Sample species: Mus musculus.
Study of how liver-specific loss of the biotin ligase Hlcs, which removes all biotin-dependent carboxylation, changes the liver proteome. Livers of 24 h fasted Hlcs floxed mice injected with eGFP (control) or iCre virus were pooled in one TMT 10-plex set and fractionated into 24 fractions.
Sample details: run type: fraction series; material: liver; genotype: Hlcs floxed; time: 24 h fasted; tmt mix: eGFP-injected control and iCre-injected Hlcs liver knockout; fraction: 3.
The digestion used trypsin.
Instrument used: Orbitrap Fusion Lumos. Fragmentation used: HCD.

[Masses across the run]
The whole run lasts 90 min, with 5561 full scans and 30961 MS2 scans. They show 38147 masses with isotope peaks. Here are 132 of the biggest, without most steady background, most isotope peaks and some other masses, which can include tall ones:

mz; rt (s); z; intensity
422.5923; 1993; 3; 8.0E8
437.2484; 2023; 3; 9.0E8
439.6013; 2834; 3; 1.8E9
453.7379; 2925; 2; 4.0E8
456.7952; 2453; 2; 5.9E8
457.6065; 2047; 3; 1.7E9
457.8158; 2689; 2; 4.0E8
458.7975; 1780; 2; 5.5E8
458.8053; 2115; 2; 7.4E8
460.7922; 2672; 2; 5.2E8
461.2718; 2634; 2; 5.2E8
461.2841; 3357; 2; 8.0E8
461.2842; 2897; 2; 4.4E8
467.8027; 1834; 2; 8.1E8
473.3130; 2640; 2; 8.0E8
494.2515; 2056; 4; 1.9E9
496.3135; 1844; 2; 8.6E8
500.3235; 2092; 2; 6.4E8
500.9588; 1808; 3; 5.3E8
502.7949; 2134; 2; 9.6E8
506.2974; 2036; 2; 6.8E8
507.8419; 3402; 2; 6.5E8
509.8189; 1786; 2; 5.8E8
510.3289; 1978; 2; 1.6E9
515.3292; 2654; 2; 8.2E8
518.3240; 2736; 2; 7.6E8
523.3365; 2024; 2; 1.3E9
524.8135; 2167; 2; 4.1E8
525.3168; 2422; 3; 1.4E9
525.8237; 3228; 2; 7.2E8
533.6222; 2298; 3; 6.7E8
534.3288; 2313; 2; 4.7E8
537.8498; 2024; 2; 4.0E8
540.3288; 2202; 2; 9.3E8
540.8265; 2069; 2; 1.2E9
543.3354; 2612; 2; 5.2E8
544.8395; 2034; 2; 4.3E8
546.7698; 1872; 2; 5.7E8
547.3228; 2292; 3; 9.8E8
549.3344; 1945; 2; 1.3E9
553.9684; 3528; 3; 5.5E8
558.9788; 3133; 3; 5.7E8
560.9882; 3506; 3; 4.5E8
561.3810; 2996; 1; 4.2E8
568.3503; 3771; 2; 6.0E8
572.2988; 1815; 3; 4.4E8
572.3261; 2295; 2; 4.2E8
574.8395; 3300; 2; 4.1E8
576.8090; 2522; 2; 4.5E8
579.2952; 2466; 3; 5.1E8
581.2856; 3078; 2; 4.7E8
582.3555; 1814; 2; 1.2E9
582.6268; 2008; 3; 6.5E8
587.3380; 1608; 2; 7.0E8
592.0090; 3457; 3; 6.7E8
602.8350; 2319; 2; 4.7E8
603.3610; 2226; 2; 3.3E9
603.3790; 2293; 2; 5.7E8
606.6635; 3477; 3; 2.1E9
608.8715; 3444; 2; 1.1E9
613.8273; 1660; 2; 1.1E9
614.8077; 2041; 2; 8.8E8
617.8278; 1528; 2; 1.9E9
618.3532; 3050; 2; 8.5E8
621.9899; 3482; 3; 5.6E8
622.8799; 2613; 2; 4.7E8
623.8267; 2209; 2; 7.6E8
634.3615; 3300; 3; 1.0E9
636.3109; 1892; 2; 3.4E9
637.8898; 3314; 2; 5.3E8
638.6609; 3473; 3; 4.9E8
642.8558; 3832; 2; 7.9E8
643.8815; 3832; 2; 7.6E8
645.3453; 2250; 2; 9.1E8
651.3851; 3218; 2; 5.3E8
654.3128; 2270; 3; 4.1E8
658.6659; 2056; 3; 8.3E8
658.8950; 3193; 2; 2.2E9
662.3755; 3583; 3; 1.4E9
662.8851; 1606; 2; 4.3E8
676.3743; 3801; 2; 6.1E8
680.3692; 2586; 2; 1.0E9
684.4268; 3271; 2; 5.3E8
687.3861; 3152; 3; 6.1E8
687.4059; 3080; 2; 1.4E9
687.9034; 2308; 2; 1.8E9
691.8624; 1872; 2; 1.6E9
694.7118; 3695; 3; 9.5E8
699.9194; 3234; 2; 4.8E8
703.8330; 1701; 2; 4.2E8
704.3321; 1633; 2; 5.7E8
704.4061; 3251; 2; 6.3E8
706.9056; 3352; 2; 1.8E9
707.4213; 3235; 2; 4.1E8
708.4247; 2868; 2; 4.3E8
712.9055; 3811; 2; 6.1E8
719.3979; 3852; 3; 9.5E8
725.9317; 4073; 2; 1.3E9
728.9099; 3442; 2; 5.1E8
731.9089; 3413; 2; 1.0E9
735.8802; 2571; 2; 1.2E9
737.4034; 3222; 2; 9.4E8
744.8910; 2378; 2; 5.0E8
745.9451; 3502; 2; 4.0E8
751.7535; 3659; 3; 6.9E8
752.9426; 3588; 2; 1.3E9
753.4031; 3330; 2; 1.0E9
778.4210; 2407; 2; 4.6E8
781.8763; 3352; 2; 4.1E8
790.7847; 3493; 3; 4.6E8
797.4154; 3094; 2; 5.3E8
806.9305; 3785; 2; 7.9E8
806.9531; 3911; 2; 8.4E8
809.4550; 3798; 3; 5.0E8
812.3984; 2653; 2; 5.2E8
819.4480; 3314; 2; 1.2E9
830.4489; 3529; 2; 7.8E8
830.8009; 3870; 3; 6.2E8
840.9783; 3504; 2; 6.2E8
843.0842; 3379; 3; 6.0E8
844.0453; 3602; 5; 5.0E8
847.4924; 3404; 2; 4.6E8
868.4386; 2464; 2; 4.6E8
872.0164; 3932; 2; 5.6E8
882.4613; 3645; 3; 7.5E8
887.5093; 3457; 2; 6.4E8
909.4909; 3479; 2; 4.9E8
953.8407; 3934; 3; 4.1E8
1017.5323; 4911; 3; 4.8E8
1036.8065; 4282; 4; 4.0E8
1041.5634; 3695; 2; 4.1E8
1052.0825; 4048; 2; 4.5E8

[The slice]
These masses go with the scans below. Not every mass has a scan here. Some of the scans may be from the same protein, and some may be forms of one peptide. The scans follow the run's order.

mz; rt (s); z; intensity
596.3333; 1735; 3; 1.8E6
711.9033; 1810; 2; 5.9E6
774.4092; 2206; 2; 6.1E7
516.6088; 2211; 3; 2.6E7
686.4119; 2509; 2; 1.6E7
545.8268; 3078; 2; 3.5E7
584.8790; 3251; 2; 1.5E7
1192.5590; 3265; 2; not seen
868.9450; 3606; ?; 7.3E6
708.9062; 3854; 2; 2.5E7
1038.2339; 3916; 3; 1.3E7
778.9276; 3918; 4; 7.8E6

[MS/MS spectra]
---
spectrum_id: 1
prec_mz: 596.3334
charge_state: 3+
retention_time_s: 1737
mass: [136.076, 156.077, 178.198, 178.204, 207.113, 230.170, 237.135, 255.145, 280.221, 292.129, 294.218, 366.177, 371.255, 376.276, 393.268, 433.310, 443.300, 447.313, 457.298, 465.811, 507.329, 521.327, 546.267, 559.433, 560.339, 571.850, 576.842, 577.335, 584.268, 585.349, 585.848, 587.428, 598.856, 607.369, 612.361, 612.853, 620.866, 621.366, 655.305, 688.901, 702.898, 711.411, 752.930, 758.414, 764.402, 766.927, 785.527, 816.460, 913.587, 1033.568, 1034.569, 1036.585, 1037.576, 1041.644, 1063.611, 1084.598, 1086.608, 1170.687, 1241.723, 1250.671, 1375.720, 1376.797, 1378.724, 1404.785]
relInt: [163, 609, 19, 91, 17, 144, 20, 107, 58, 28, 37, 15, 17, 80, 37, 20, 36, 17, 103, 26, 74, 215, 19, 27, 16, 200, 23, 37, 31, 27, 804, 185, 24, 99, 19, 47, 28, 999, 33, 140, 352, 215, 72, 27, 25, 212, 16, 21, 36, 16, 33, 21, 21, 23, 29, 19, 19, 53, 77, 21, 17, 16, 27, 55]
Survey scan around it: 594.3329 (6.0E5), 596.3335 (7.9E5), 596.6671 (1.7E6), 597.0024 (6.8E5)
Assignments: 136.076: immonium Y; 156.077: y(1); 230.170: whole tag; 237.135: y(2)-H2O; 255.145: y(2); 292.129: internal-YQ; 294.218: b(1)^2+; 366.177: y(3)-NH3; 393.268: b(3)^2+; 457.298: b(4)^2+; 521.327: b(5)^2+; 546.267: y(4); 559.433: a(1); 576.842: b(6)-H2O^2+; 577.335: b(6)-NH3^2+; 584.268: internal-PTQQE; 585.848: b(6)^2+; 587.428: b(1); 612.361: b(7)-H2O^2+; 612.853: b(7)-NH3^2+; 621.366: b(7)^2+; 655.305: internal-PTQQEA; 702.898: b(8)^2+; 758.414: b(9)-NH3^2+; 766.927: b(9)^2+; 785.527: b(3); 816.460: b(10)^2+; 913.587: b(4); 1041.644: b(5); 1170.687: b(6); 1241.723: b(7); 1376.797: a(8); 1404.785: b(8)
Best candidate: (tmt)-K(tmt)PTQQEAYQVH
Estimated probability: 99%

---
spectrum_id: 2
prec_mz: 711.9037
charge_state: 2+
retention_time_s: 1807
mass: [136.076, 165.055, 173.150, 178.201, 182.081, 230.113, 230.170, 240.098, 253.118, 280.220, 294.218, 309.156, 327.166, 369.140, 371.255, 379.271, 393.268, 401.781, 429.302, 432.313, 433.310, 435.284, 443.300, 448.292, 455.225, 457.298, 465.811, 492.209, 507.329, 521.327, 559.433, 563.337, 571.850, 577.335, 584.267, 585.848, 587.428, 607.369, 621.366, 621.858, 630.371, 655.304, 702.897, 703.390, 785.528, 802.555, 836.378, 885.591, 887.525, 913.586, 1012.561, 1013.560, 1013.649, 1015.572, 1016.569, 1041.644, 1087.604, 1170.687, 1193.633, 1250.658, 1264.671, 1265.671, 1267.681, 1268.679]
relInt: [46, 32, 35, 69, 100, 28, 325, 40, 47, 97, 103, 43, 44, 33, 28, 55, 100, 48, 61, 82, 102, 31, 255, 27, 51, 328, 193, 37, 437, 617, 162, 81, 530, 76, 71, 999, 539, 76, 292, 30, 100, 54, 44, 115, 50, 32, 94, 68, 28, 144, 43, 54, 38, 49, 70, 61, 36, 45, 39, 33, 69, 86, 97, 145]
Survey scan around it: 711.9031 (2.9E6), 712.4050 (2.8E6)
Compared with scan 1, the neutral mass is about 364.19 Da lighter. Shared peaks include scan 1's b(3), b(4), b(4)^2+, b(5), b(5)^2+, b(6), b(6)^2+ and b(7)^2+. Shifted by that mass: scan 1's y(4) to 182.081 (y(1) here).
Assignments: 136.076: immonium Y; 182.081: y(1); 230.113: internal-TQ; 230.170: whole tag; 253.118: y(2); 309.156: internal-PTQ-H2O; 327.166: internal-PTQ; 448.292: b(4)-H2O^2+; 455.225: internal-PTQQ; 457.298: b(4)^2+; 492.209: y(4)-H2O; 521.327: b(5)^2+; 559.433: a(1); 577.335: b(6)-NH3^2+; 584.267: internal-PTQQE; 585.848: b(6)^2+; 587.428: b(1); 621.366: b(7)^2+; 655.304: internal-PTQQEA; 702.897: precursor-H2O^2+; 703.390: precursor-NH3^2+; 785.528: b(3); 836.378: y(7); 885.591: a(4); 913.586: b(4); 1013.649: a(5); 1041.644: b(5); 1170.687: b(6)
Best candidate: (tmt)-K(tmt)PTQQEAY
Estimated probability: 98%

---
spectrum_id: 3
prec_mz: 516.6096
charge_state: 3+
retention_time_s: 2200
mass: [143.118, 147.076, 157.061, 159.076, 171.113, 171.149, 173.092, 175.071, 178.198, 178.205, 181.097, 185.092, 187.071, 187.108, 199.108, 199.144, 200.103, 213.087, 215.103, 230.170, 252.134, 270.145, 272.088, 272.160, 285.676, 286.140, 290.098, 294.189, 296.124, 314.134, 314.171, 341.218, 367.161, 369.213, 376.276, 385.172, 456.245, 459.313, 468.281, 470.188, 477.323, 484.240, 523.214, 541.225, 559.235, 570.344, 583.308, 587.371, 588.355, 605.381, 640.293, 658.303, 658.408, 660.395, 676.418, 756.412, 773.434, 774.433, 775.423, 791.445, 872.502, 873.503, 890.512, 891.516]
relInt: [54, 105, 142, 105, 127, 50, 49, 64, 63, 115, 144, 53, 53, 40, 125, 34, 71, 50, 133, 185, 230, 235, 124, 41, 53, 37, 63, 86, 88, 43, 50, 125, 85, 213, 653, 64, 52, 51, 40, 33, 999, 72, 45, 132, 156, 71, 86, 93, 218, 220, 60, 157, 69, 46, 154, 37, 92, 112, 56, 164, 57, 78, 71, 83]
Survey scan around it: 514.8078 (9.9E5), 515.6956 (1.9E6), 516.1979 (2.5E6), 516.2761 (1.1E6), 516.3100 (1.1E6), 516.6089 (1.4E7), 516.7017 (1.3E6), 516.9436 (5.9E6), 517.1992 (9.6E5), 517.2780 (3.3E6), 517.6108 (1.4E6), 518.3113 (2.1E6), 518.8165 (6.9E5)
Assignments: 143.118: internal-AV-CO; 147.076: a(2); 157.061: b(2)-H2O; 159.076: internal-DA-CO; 171.113: internal-AV; 171.149: internal-VV-CO; 173.092: internal-TA; 175.071: b(2); 181.097: internal-PT-H2O; 185.092: internal-DP-CO; 187.071: internal-DA; 187.108: internal-VD-CO; 199.108: internal-PT; 199.144: internal-VV; 200.103: internal-AQ; 213.087: internal-DP; 215.103: internal-VD; 230.170: whole tag; 252.134: internal-PTA-H2O; 270.145: internal-PTA; 272.088: b(3)-H2O; 272.160: internal-TAV; 286.140: internal-VDA; 290.098: b(3); 294.189: y(3)-H2O^2+; 296.124: internal-DPT-H2O; 314.134: internal-DPT; 314.171: internal-VVD; 369.213: internal-PTAV; 376.276: y(1); 385.172: internal-DPTA; 459.313: y(2)-H2O; 468.281: internal-PTAVV; 470.188: b(5)-H2O; 477.323: y(2); 541.225: b(6)-H2O; 559.235: b(6); 583.308: internal-PTAVVD; 587.371: y(3)-H2O; 588.355: y(3)-NH3; 605.381: y(3); 640.293: b(7)-H2O; 658.303: b(7); 658.408: y(4)-H2O; 676.418: y(4); 773.434: y(5)-H2O; 791.445: y(5); 872.502: y(6)-H2O; 890.512: y(6)
Best candidate: SSDPTAVVDAQTK(tmt)
Estimated probability: 99%

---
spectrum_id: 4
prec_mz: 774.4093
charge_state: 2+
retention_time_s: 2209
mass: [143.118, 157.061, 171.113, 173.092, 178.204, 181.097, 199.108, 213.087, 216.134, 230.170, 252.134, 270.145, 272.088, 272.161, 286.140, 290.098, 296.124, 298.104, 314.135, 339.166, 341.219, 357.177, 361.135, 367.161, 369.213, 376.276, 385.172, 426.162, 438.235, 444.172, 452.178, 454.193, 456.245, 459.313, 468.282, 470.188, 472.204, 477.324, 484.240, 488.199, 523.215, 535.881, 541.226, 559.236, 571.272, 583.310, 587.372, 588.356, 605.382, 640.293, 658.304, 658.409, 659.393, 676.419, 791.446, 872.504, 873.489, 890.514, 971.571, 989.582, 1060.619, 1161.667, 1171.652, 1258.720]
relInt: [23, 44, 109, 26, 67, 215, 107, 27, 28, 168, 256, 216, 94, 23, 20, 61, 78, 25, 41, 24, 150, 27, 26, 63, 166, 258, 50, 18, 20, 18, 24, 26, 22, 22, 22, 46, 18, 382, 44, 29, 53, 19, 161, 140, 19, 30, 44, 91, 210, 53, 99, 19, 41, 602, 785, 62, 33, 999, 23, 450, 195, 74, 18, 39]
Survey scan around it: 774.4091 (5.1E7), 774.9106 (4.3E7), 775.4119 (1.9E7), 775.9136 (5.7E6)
The same neutral mass as scan 3, in a different charge state and at about the same time. The peaks in common include scan 3's b(6), b(7), y(1), y(2), y(3), y(4), y(5) and y(6).
Assignments: 143.118: internal-AV-CO; 157.061: b(2)-H2O; 171.113: internal-AV; 173.092: internal-TA; 181.097: internal-PT-H2O; 199.108: internal-PT; 213.087: internal-DP; 230.170: whole tag; 252.134: internal-PTA-H2O; 270.145: internal-PTA; 272.088: b(3)-H2O; 272.161: internal-TAV; 286.140: internal-VDA; 290.098: b(3); 296.124: internal-DPT-H2O; 314.135: internal-DPT; 369.213: internal-PTAV; 376.276: y(1); 385.172: internal-DPTA; 459.313: y(2)-H2O; 468.282: internal-PTAVV; 470.188: b(5)-H2O; 477.324: y(2); 488.199: b(5); 541.226: b(6)-H2O; 559.236: b(6); 583.310: internal-PTAVVD; 587.372: y(3)-H2O; 588.356: y(3)-NH3; 605.382: y(3); 640.293: b(7)-H2O; 658.304: b(7); 658.409: y(4)-H2O; 659.393: y(4)-NH3; 676.419: y(4); 791.446: y(5); 872.504: y(6)-H2O; 873.489: y(6)-NH3; 890.514: y(6); 971.571: y(7)-H2O; 989.582: y(7); 1060.619: y(8); 1161.667: y(9); 1258.720: y(10)
Best candidate: SSDPTAVVDAQTK(tmt)
Estimated probability: 99%

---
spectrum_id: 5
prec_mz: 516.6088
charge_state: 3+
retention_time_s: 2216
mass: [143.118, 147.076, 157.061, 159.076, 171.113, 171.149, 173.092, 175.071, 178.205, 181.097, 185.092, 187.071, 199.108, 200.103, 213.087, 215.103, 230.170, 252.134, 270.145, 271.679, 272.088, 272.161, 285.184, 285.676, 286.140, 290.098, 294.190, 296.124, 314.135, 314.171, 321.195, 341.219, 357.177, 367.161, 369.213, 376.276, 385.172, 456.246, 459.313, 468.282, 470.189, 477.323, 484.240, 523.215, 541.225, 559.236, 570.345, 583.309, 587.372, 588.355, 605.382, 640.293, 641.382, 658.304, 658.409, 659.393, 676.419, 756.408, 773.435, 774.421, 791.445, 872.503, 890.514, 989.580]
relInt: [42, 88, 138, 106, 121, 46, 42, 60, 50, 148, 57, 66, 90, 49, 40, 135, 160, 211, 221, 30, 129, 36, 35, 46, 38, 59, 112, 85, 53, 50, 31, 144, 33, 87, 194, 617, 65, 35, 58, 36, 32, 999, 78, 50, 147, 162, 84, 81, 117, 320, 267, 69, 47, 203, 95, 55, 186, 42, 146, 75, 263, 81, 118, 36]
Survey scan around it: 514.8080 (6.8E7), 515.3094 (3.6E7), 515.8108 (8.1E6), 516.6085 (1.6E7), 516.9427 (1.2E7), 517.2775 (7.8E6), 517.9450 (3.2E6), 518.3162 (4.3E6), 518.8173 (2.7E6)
Same neutral mass as scan 4, at another charge and at about the same time. The peaks in common include scan 4's b(7), y(1), y(2), y(3), y(4), y(5), y(6) and y(7).
Assignments: 143.118: internal-AV-CO; 147.076: a(2); 157.061: b(2)-H2O; 159.076: internal-DA-CO; 171.113: internal-AV; 173.092: internal-TA; 175.071: b(2); 181.097: internal-PT-H2O; 185.092: internal-DP-CO; 187.071: internal-DA; 199.108: internal-PT; 200.103: internal-AQ; 213.087: internal-DP; 215.103: internal-VD; 230.170: whole tag; 252.134: internal-PTA-H2O; 270.145: internal-PTA; 272.088: b(3)-H2O; 272.161: internal-TAV; 286.140: internal-VDA; 290.098: b(3); 294.190: y(3)-H2O^2+; 296.124: internal-DPT-H2O; 314.135: internal-DPT; 314.171: internal-VVD; 369.213: internal-PTAV; 376.276: y(1); 385.172: internal-DPTA; 459.313: y(2)-H2O; 468.282: internal-PTAVV; 470.189: b(5)-H2O; 477.323: y(2); 541.225: b(6)-H2O; 559.236: b(6); 583.309: internal-PTAVVD; 587.372: y(3)-H2O; 588.355: y(3)-NH3; 605.382: y(3); 640.293: b(7)-H2O; 658.304: b(7); 658.409: y(4)-H2O; 659.393: y(4)-NH3; 676.419: y(4); 773.435: y(5)-H2O; 774.421: y(5)-NH3; 791.445: y(5); 872.503: y(6)-H2O; 890.514: y(6); 989.580: y(7)
Best candidate: SSDPTAVVDAQTK(tmt)
Estimated probability: 99%

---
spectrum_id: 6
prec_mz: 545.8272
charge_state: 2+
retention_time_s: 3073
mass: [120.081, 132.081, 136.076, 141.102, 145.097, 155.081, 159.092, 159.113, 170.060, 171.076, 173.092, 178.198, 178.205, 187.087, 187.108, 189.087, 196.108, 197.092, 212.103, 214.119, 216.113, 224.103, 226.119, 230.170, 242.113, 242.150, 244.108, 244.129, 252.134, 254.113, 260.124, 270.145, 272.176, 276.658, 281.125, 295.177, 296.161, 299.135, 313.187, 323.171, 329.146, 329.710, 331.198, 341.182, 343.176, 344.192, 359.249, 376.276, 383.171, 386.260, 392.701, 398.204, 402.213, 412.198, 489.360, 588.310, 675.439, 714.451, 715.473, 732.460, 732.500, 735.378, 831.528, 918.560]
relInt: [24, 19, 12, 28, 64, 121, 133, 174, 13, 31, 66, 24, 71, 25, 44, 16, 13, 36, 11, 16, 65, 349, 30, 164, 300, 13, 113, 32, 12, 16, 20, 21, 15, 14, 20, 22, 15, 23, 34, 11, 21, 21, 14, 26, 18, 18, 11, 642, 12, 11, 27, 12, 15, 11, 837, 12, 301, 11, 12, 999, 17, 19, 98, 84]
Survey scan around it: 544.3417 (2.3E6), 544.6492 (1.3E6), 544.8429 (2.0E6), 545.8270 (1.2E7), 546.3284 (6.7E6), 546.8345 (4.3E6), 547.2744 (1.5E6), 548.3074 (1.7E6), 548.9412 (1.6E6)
Assignments: 145.097: a(2); 155.081: b(2)-H2O; 159.092: immonium W; 159.113: internal-SV-CO; 171.076: internal-TS-H2O; 173.092: b(2); 187.108: internal-SV; 189.087: internal-TS; 216.113: internal-GW-CO; 226.119: internal-SVG-H2O; 230.170: whole tag; 242.113: b(3)-H2O; 244.108: internal-GW; 244.129: internal-SVG; 260.124: b(3); 341.182: b(4)-H2O; 343.176: internal-VGW; 359.249: y(1)-NH3; 376.276: y(1); 398.204: b(5)-H2O; 489.360: y(2); 675.439: y(3); 714.451: y(4)-H2O; 732.460: y(4); 831.528: y(5); 918.560: y(6)
Best candidate: ATSVGWLK(tmt)
Estimated probability: 99%

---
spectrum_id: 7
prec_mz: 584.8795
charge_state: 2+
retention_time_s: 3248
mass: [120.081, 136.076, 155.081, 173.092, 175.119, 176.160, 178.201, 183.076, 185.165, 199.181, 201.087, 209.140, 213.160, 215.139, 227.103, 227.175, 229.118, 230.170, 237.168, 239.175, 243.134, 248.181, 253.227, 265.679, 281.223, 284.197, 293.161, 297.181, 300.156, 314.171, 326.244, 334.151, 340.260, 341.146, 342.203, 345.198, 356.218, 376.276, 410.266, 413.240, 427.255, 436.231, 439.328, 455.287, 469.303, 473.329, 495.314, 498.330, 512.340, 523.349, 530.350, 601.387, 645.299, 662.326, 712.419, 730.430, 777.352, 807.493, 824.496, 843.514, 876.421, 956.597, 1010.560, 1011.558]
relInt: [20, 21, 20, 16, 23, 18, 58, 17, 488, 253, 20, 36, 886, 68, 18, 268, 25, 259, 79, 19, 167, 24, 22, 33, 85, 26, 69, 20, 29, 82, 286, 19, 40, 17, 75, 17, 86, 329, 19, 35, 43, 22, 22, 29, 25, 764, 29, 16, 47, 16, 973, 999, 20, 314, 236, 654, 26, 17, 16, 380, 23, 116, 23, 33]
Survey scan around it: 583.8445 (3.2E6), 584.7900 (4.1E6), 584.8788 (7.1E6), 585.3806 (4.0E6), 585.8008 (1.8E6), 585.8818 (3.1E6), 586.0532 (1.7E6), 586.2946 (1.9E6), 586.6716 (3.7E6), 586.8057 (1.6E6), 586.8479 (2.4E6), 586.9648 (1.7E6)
Assignments: 155.081: internal-GP; 173.092: internal-EA-CO; 183.076: internal-EA-H2O; 185.165: a(2); 199.181: internal-LL-CO; 201.087: internal-EA; 213.160: b(2); 215.139: internal-LE-CO; 227.175: internal-LL; 230.170: whole tag; 243.134: internal-LE; 314.171: internal-LEA; 326.244: b(3); 340.260: internal-LLL; 356.218: internal-LLE; 376.276: y(1); 427.255: internal-LLEA; 439.328: b(4); 469.303: internal-LLLE; 473.329: y(2); 512.340: y(3)-H2O; 530.350: y(3); 601.387: y(4); 712.419: y(5)-H2O; 730.430: y(5); 843.514: y(6); 956.597: y(7)
Best candidate: VLLLEAGPK(tmt)
Estimated probability: 99%

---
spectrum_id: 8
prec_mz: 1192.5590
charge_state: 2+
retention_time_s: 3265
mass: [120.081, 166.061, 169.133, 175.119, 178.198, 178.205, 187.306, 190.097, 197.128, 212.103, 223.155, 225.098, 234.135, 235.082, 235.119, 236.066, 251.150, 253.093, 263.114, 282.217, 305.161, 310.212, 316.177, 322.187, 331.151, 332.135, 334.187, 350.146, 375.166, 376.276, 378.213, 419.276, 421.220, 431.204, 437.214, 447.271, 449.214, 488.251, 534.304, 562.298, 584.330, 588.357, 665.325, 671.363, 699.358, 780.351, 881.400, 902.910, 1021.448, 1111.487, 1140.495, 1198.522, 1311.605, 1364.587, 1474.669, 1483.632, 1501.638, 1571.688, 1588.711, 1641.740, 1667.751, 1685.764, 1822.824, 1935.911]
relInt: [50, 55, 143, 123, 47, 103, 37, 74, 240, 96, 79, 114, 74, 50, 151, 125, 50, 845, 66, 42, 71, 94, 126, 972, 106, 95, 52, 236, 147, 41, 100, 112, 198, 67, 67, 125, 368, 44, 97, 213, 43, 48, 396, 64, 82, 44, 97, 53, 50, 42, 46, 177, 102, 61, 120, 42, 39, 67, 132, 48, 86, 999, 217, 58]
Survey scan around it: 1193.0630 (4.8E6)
Assignments: 120.081: immonium F; 169.133: internal-PV-CO; 175.119: y(1); 197.128: internal-PV; 212.103: internal-PN; 223.155: internal-IH-CO; 225.098: a(2); 235.082: b(2)-H2O; 235.119: internal-HP; 251.150: internal-IH; 253.093: b(2); 305.161: y(2)-NH3; 310.212: internal-PVI; 322.187: y(2); 332.135: b(3)-H2O; 334.187: internal-HPV; 350.146: b(3); 375.166: internal-PNY; 421.220: a(4); 431.204: b(4)-H2O; 437.214: y(3); 447.271: internal-HPVI; 449.214: b(4); 488.251: internal-PNYL; 534.304: a(5); 562.298: b(5); 665.325: y(5); 671.363: a(6); 699.358: b(6); 780.351: y(6); 881.400: y(7); 902.910: y(15)-H2O^2+; 1111.487: y(9); 1198.522: y(10); 1311.605: y(11); 1474.669: y(12); 1571.688: y(13)-NH3; 1588.711: y(13); 1667.751: y(14)-H2O; 1685.764: y(14); 1822.824: y(15); 1935.911: y(16)
Best candidate: DHPVIHPNYLSTETDVEDFR
Estimated probability: 99%

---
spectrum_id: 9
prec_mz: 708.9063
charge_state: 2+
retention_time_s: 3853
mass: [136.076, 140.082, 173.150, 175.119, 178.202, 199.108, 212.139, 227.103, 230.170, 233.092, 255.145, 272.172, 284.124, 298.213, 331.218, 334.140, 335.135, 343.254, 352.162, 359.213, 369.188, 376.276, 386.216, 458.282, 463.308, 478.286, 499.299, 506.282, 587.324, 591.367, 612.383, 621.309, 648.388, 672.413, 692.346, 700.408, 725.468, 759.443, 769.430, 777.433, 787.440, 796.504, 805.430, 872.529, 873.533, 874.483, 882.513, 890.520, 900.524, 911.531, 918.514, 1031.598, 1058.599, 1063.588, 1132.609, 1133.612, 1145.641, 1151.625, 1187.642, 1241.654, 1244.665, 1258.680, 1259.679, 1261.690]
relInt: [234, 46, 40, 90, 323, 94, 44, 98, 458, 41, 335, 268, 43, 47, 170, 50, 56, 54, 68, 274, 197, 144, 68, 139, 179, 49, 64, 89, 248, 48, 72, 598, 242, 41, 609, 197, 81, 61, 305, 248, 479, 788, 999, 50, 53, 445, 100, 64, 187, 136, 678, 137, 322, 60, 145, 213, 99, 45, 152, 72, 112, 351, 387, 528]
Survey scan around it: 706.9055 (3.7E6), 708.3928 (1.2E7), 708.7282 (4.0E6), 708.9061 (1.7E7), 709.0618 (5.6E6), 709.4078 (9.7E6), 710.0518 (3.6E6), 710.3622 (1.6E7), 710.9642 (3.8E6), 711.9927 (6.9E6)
Assignments: 175.119: y(1); 230.170: whole tag; 255.145: y(2)-NH3; 272.172: y(2); 298.213: internal-ALL; 331.218: a(1); 334.140: internal-FDA; 359.213: b(1); 369.188: y(3)-NH3; 386.216: y(3); 478.286: a(2); 499.299: y(4); 506.282: b(2); 612.383: y(5); 621.309: b(3); 692.346: b(4); 725.468: y(6); 777.433: a(5); 796.504: y(7); 805.430: b(5); 890.520: a(6); 911.531: y(8); 918.514: b(6); 1031.598: b(7); 1058.599: y(9); 1145.641: b(8)
Best candidate: (tmt)-EFDALLINPR
Estimated probability: 99%

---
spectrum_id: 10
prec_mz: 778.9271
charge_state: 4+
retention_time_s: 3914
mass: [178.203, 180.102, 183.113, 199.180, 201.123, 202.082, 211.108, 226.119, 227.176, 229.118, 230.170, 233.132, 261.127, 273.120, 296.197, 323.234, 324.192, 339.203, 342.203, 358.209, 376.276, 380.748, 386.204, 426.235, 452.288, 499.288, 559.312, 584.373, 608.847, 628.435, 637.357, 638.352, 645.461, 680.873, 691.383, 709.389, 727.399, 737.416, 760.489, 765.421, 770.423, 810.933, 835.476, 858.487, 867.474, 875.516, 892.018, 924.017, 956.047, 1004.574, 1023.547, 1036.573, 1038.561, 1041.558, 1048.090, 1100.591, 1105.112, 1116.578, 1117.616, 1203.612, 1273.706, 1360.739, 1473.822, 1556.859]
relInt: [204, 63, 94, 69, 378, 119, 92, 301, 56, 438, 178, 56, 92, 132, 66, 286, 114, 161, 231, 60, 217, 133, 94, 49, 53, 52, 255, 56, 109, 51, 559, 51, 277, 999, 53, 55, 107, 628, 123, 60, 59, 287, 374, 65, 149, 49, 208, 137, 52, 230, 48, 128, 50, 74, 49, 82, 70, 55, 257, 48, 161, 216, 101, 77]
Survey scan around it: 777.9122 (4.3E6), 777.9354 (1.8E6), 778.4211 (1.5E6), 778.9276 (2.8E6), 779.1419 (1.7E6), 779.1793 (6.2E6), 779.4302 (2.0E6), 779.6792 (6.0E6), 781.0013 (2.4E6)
Assignments: 199.180: internal-IL-CO; 201.123: a(2); 202.082: internal-NS; 211.108: b(2)-H2O; 226.119: internal-PQ; 227.176: internal-IL; 229.118: b(2); 230.170: whole tag; 233.132: internal-LM(ox)-CO; 261.127: internal-LM(ox); 273.120: internal-SGGA; 323.234: y(3)^2+; 324.192: b(3)-H2O; 339.203: internal-PQL; 342.203: b(3); 376.276: y(1); 380.748: y(4)^2+; 386.204: internal-AINS; 426.235: internal-SPQL; 452.288: internal-PQLL; 559.312: y(8)^2+; 608.847: y(9)^2+; 628.435: y(3)-NH3; 637.357: y(10)^2+; 638.352: b(7)-H2O; 645.461: y(3); 680.873: y(11)^2+; 691.383: y(17)^3+; 709.389: b(8)-H2O; 727.399: b(8); 737.416: y(12)^2+; 760.489: y(4); 810.933: y(13)^2+; 835.476: y(14)-CH4SO^2+; 858.487: y(5)-NH3; 867.474: y(14)^2+; 875.516: y(5); 892.018: y(15)-CH4SO^2+; 924.017: y(15)^2+; 1004.574: y(17)-CH4SO^2+; 1023.547: b(11)-H2O; 1036.573: y(17)^2+; 1041.558: b(11); 1100.591: y(8)-NH3; 1117.616: y(8); 1273.706: y(10); 1360.739: y(11); 1473.822: y(12); 1556.859: precursor^2+
Best candidate: EVILSGGAINSPQLLM(ox)LSGVGNADDLRK(tmt)
Estimated probability: 99%

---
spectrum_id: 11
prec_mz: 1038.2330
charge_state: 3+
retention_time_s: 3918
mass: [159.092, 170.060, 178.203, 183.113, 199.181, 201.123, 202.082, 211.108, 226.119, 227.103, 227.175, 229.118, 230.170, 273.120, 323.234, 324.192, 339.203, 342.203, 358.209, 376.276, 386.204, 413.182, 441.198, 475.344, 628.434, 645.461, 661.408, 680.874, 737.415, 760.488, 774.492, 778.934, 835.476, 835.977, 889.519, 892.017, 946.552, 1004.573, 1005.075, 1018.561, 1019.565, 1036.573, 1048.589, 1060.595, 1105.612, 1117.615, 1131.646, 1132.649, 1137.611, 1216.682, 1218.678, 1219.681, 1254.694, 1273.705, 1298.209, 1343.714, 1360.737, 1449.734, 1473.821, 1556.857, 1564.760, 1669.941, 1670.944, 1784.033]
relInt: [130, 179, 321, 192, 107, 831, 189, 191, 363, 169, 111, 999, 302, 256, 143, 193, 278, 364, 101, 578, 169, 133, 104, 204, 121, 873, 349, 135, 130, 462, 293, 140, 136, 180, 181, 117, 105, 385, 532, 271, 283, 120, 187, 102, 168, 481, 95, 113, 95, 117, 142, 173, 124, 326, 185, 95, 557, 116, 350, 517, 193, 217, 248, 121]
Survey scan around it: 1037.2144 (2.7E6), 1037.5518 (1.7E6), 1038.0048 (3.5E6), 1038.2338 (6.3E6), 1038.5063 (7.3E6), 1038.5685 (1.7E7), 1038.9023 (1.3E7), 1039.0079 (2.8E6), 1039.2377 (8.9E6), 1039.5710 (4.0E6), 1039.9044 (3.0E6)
The same neutral mass as scan 10, at another charge and at about the same time. Recurring here: scan 10's y(4), y(8), y(10), y(11), y(11)^2+, y(12), y(12)^2+ and y(17)^2+.
Assignments: 199.181: internal-IL-CO; 201.123: a(2); 202.082: internal-NS; 211.108: b(2)-H2O; 226.119: internal-PQ; 227.175: internal-IL; 229.118: b(2); 230.170: whole tag; 273.120: internal-SGGA; 323.234: y(3)^2+; 324.192: b(3)-H2O; 339.203: internal-PQL; 342.203: b(3); 376.276: y(1); 386.204: internal-AINS; 628.434: y(3)-NH3; 645.461: y(3); 680.874: y(11)^2+; 737.415: y(12)^2+; 760.488: y(4); 946.552: y(6); 1004.573: y(17)-CH4SO^2+; 1005.075: y(17)-CH4SO^2+ iso1; 1036.573: y(17)^2+; 1060.595: y(7); 1117.615: y(8); 1216.682: y(9); 1273.705: y(10); 1343.714: y(11)-NH3; 1360.737: y(11); 1473.821: y(12); 1556.857: precursor^2+; 1669.941: y(14)-CH4SO; 1670.944: y(14)-CH4SO iso1
Best candidate: EVILSGGAINSPQLLM(ox)LSGVGNADDLRK(tmt)
Estimated probability: 80%
Alternatives: EVILSGGAINSP(ox)QLLMLSGVGNADDLRK(tmt), 10%
The peaks do not settle the modification site.

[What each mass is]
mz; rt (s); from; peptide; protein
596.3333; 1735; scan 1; (tmt)-K(tmt)PTQQEAYQVH; Chdh
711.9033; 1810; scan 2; (tmt)-K(tmt)PTQQEAY; Chdh
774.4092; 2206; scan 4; SSDPTAVVDAQTK(tmt); Chdh
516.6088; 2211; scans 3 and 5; SSDPTAVVDAQTK(tmt); Chdh
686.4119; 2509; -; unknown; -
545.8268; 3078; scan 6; ATSVGWLK(tmt); Chdh
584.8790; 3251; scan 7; VLLLEAGPK(tmt); Chdh
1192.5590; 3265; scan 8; DHPVIHPNYLSTETDVEDFR; Chdh
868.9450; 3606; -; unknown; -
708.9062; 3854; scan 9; (tmt)-EFDALLINPR; Gda
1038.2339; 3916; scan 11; EVILSGGAINSPQLLM(ox)LSGVGNADDLRK(tmt) (site uncertain); Chdh
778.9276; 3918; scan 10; EVILSGGAINSPQLLM(ox)LSGVGNADDLRK(tmt); Chdh

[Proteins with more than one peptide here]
- Scans 1, 2, 3, 4, 5, 6, 7, 8, 10 and 11: 7 peptides of Choline dehydrogenase, mitochondrial (Chdh, Q8BJ64). These scans cover residues 69-77, 293-320, 415-425, 431-438, 446-465 and 523-535 of its 596 residues.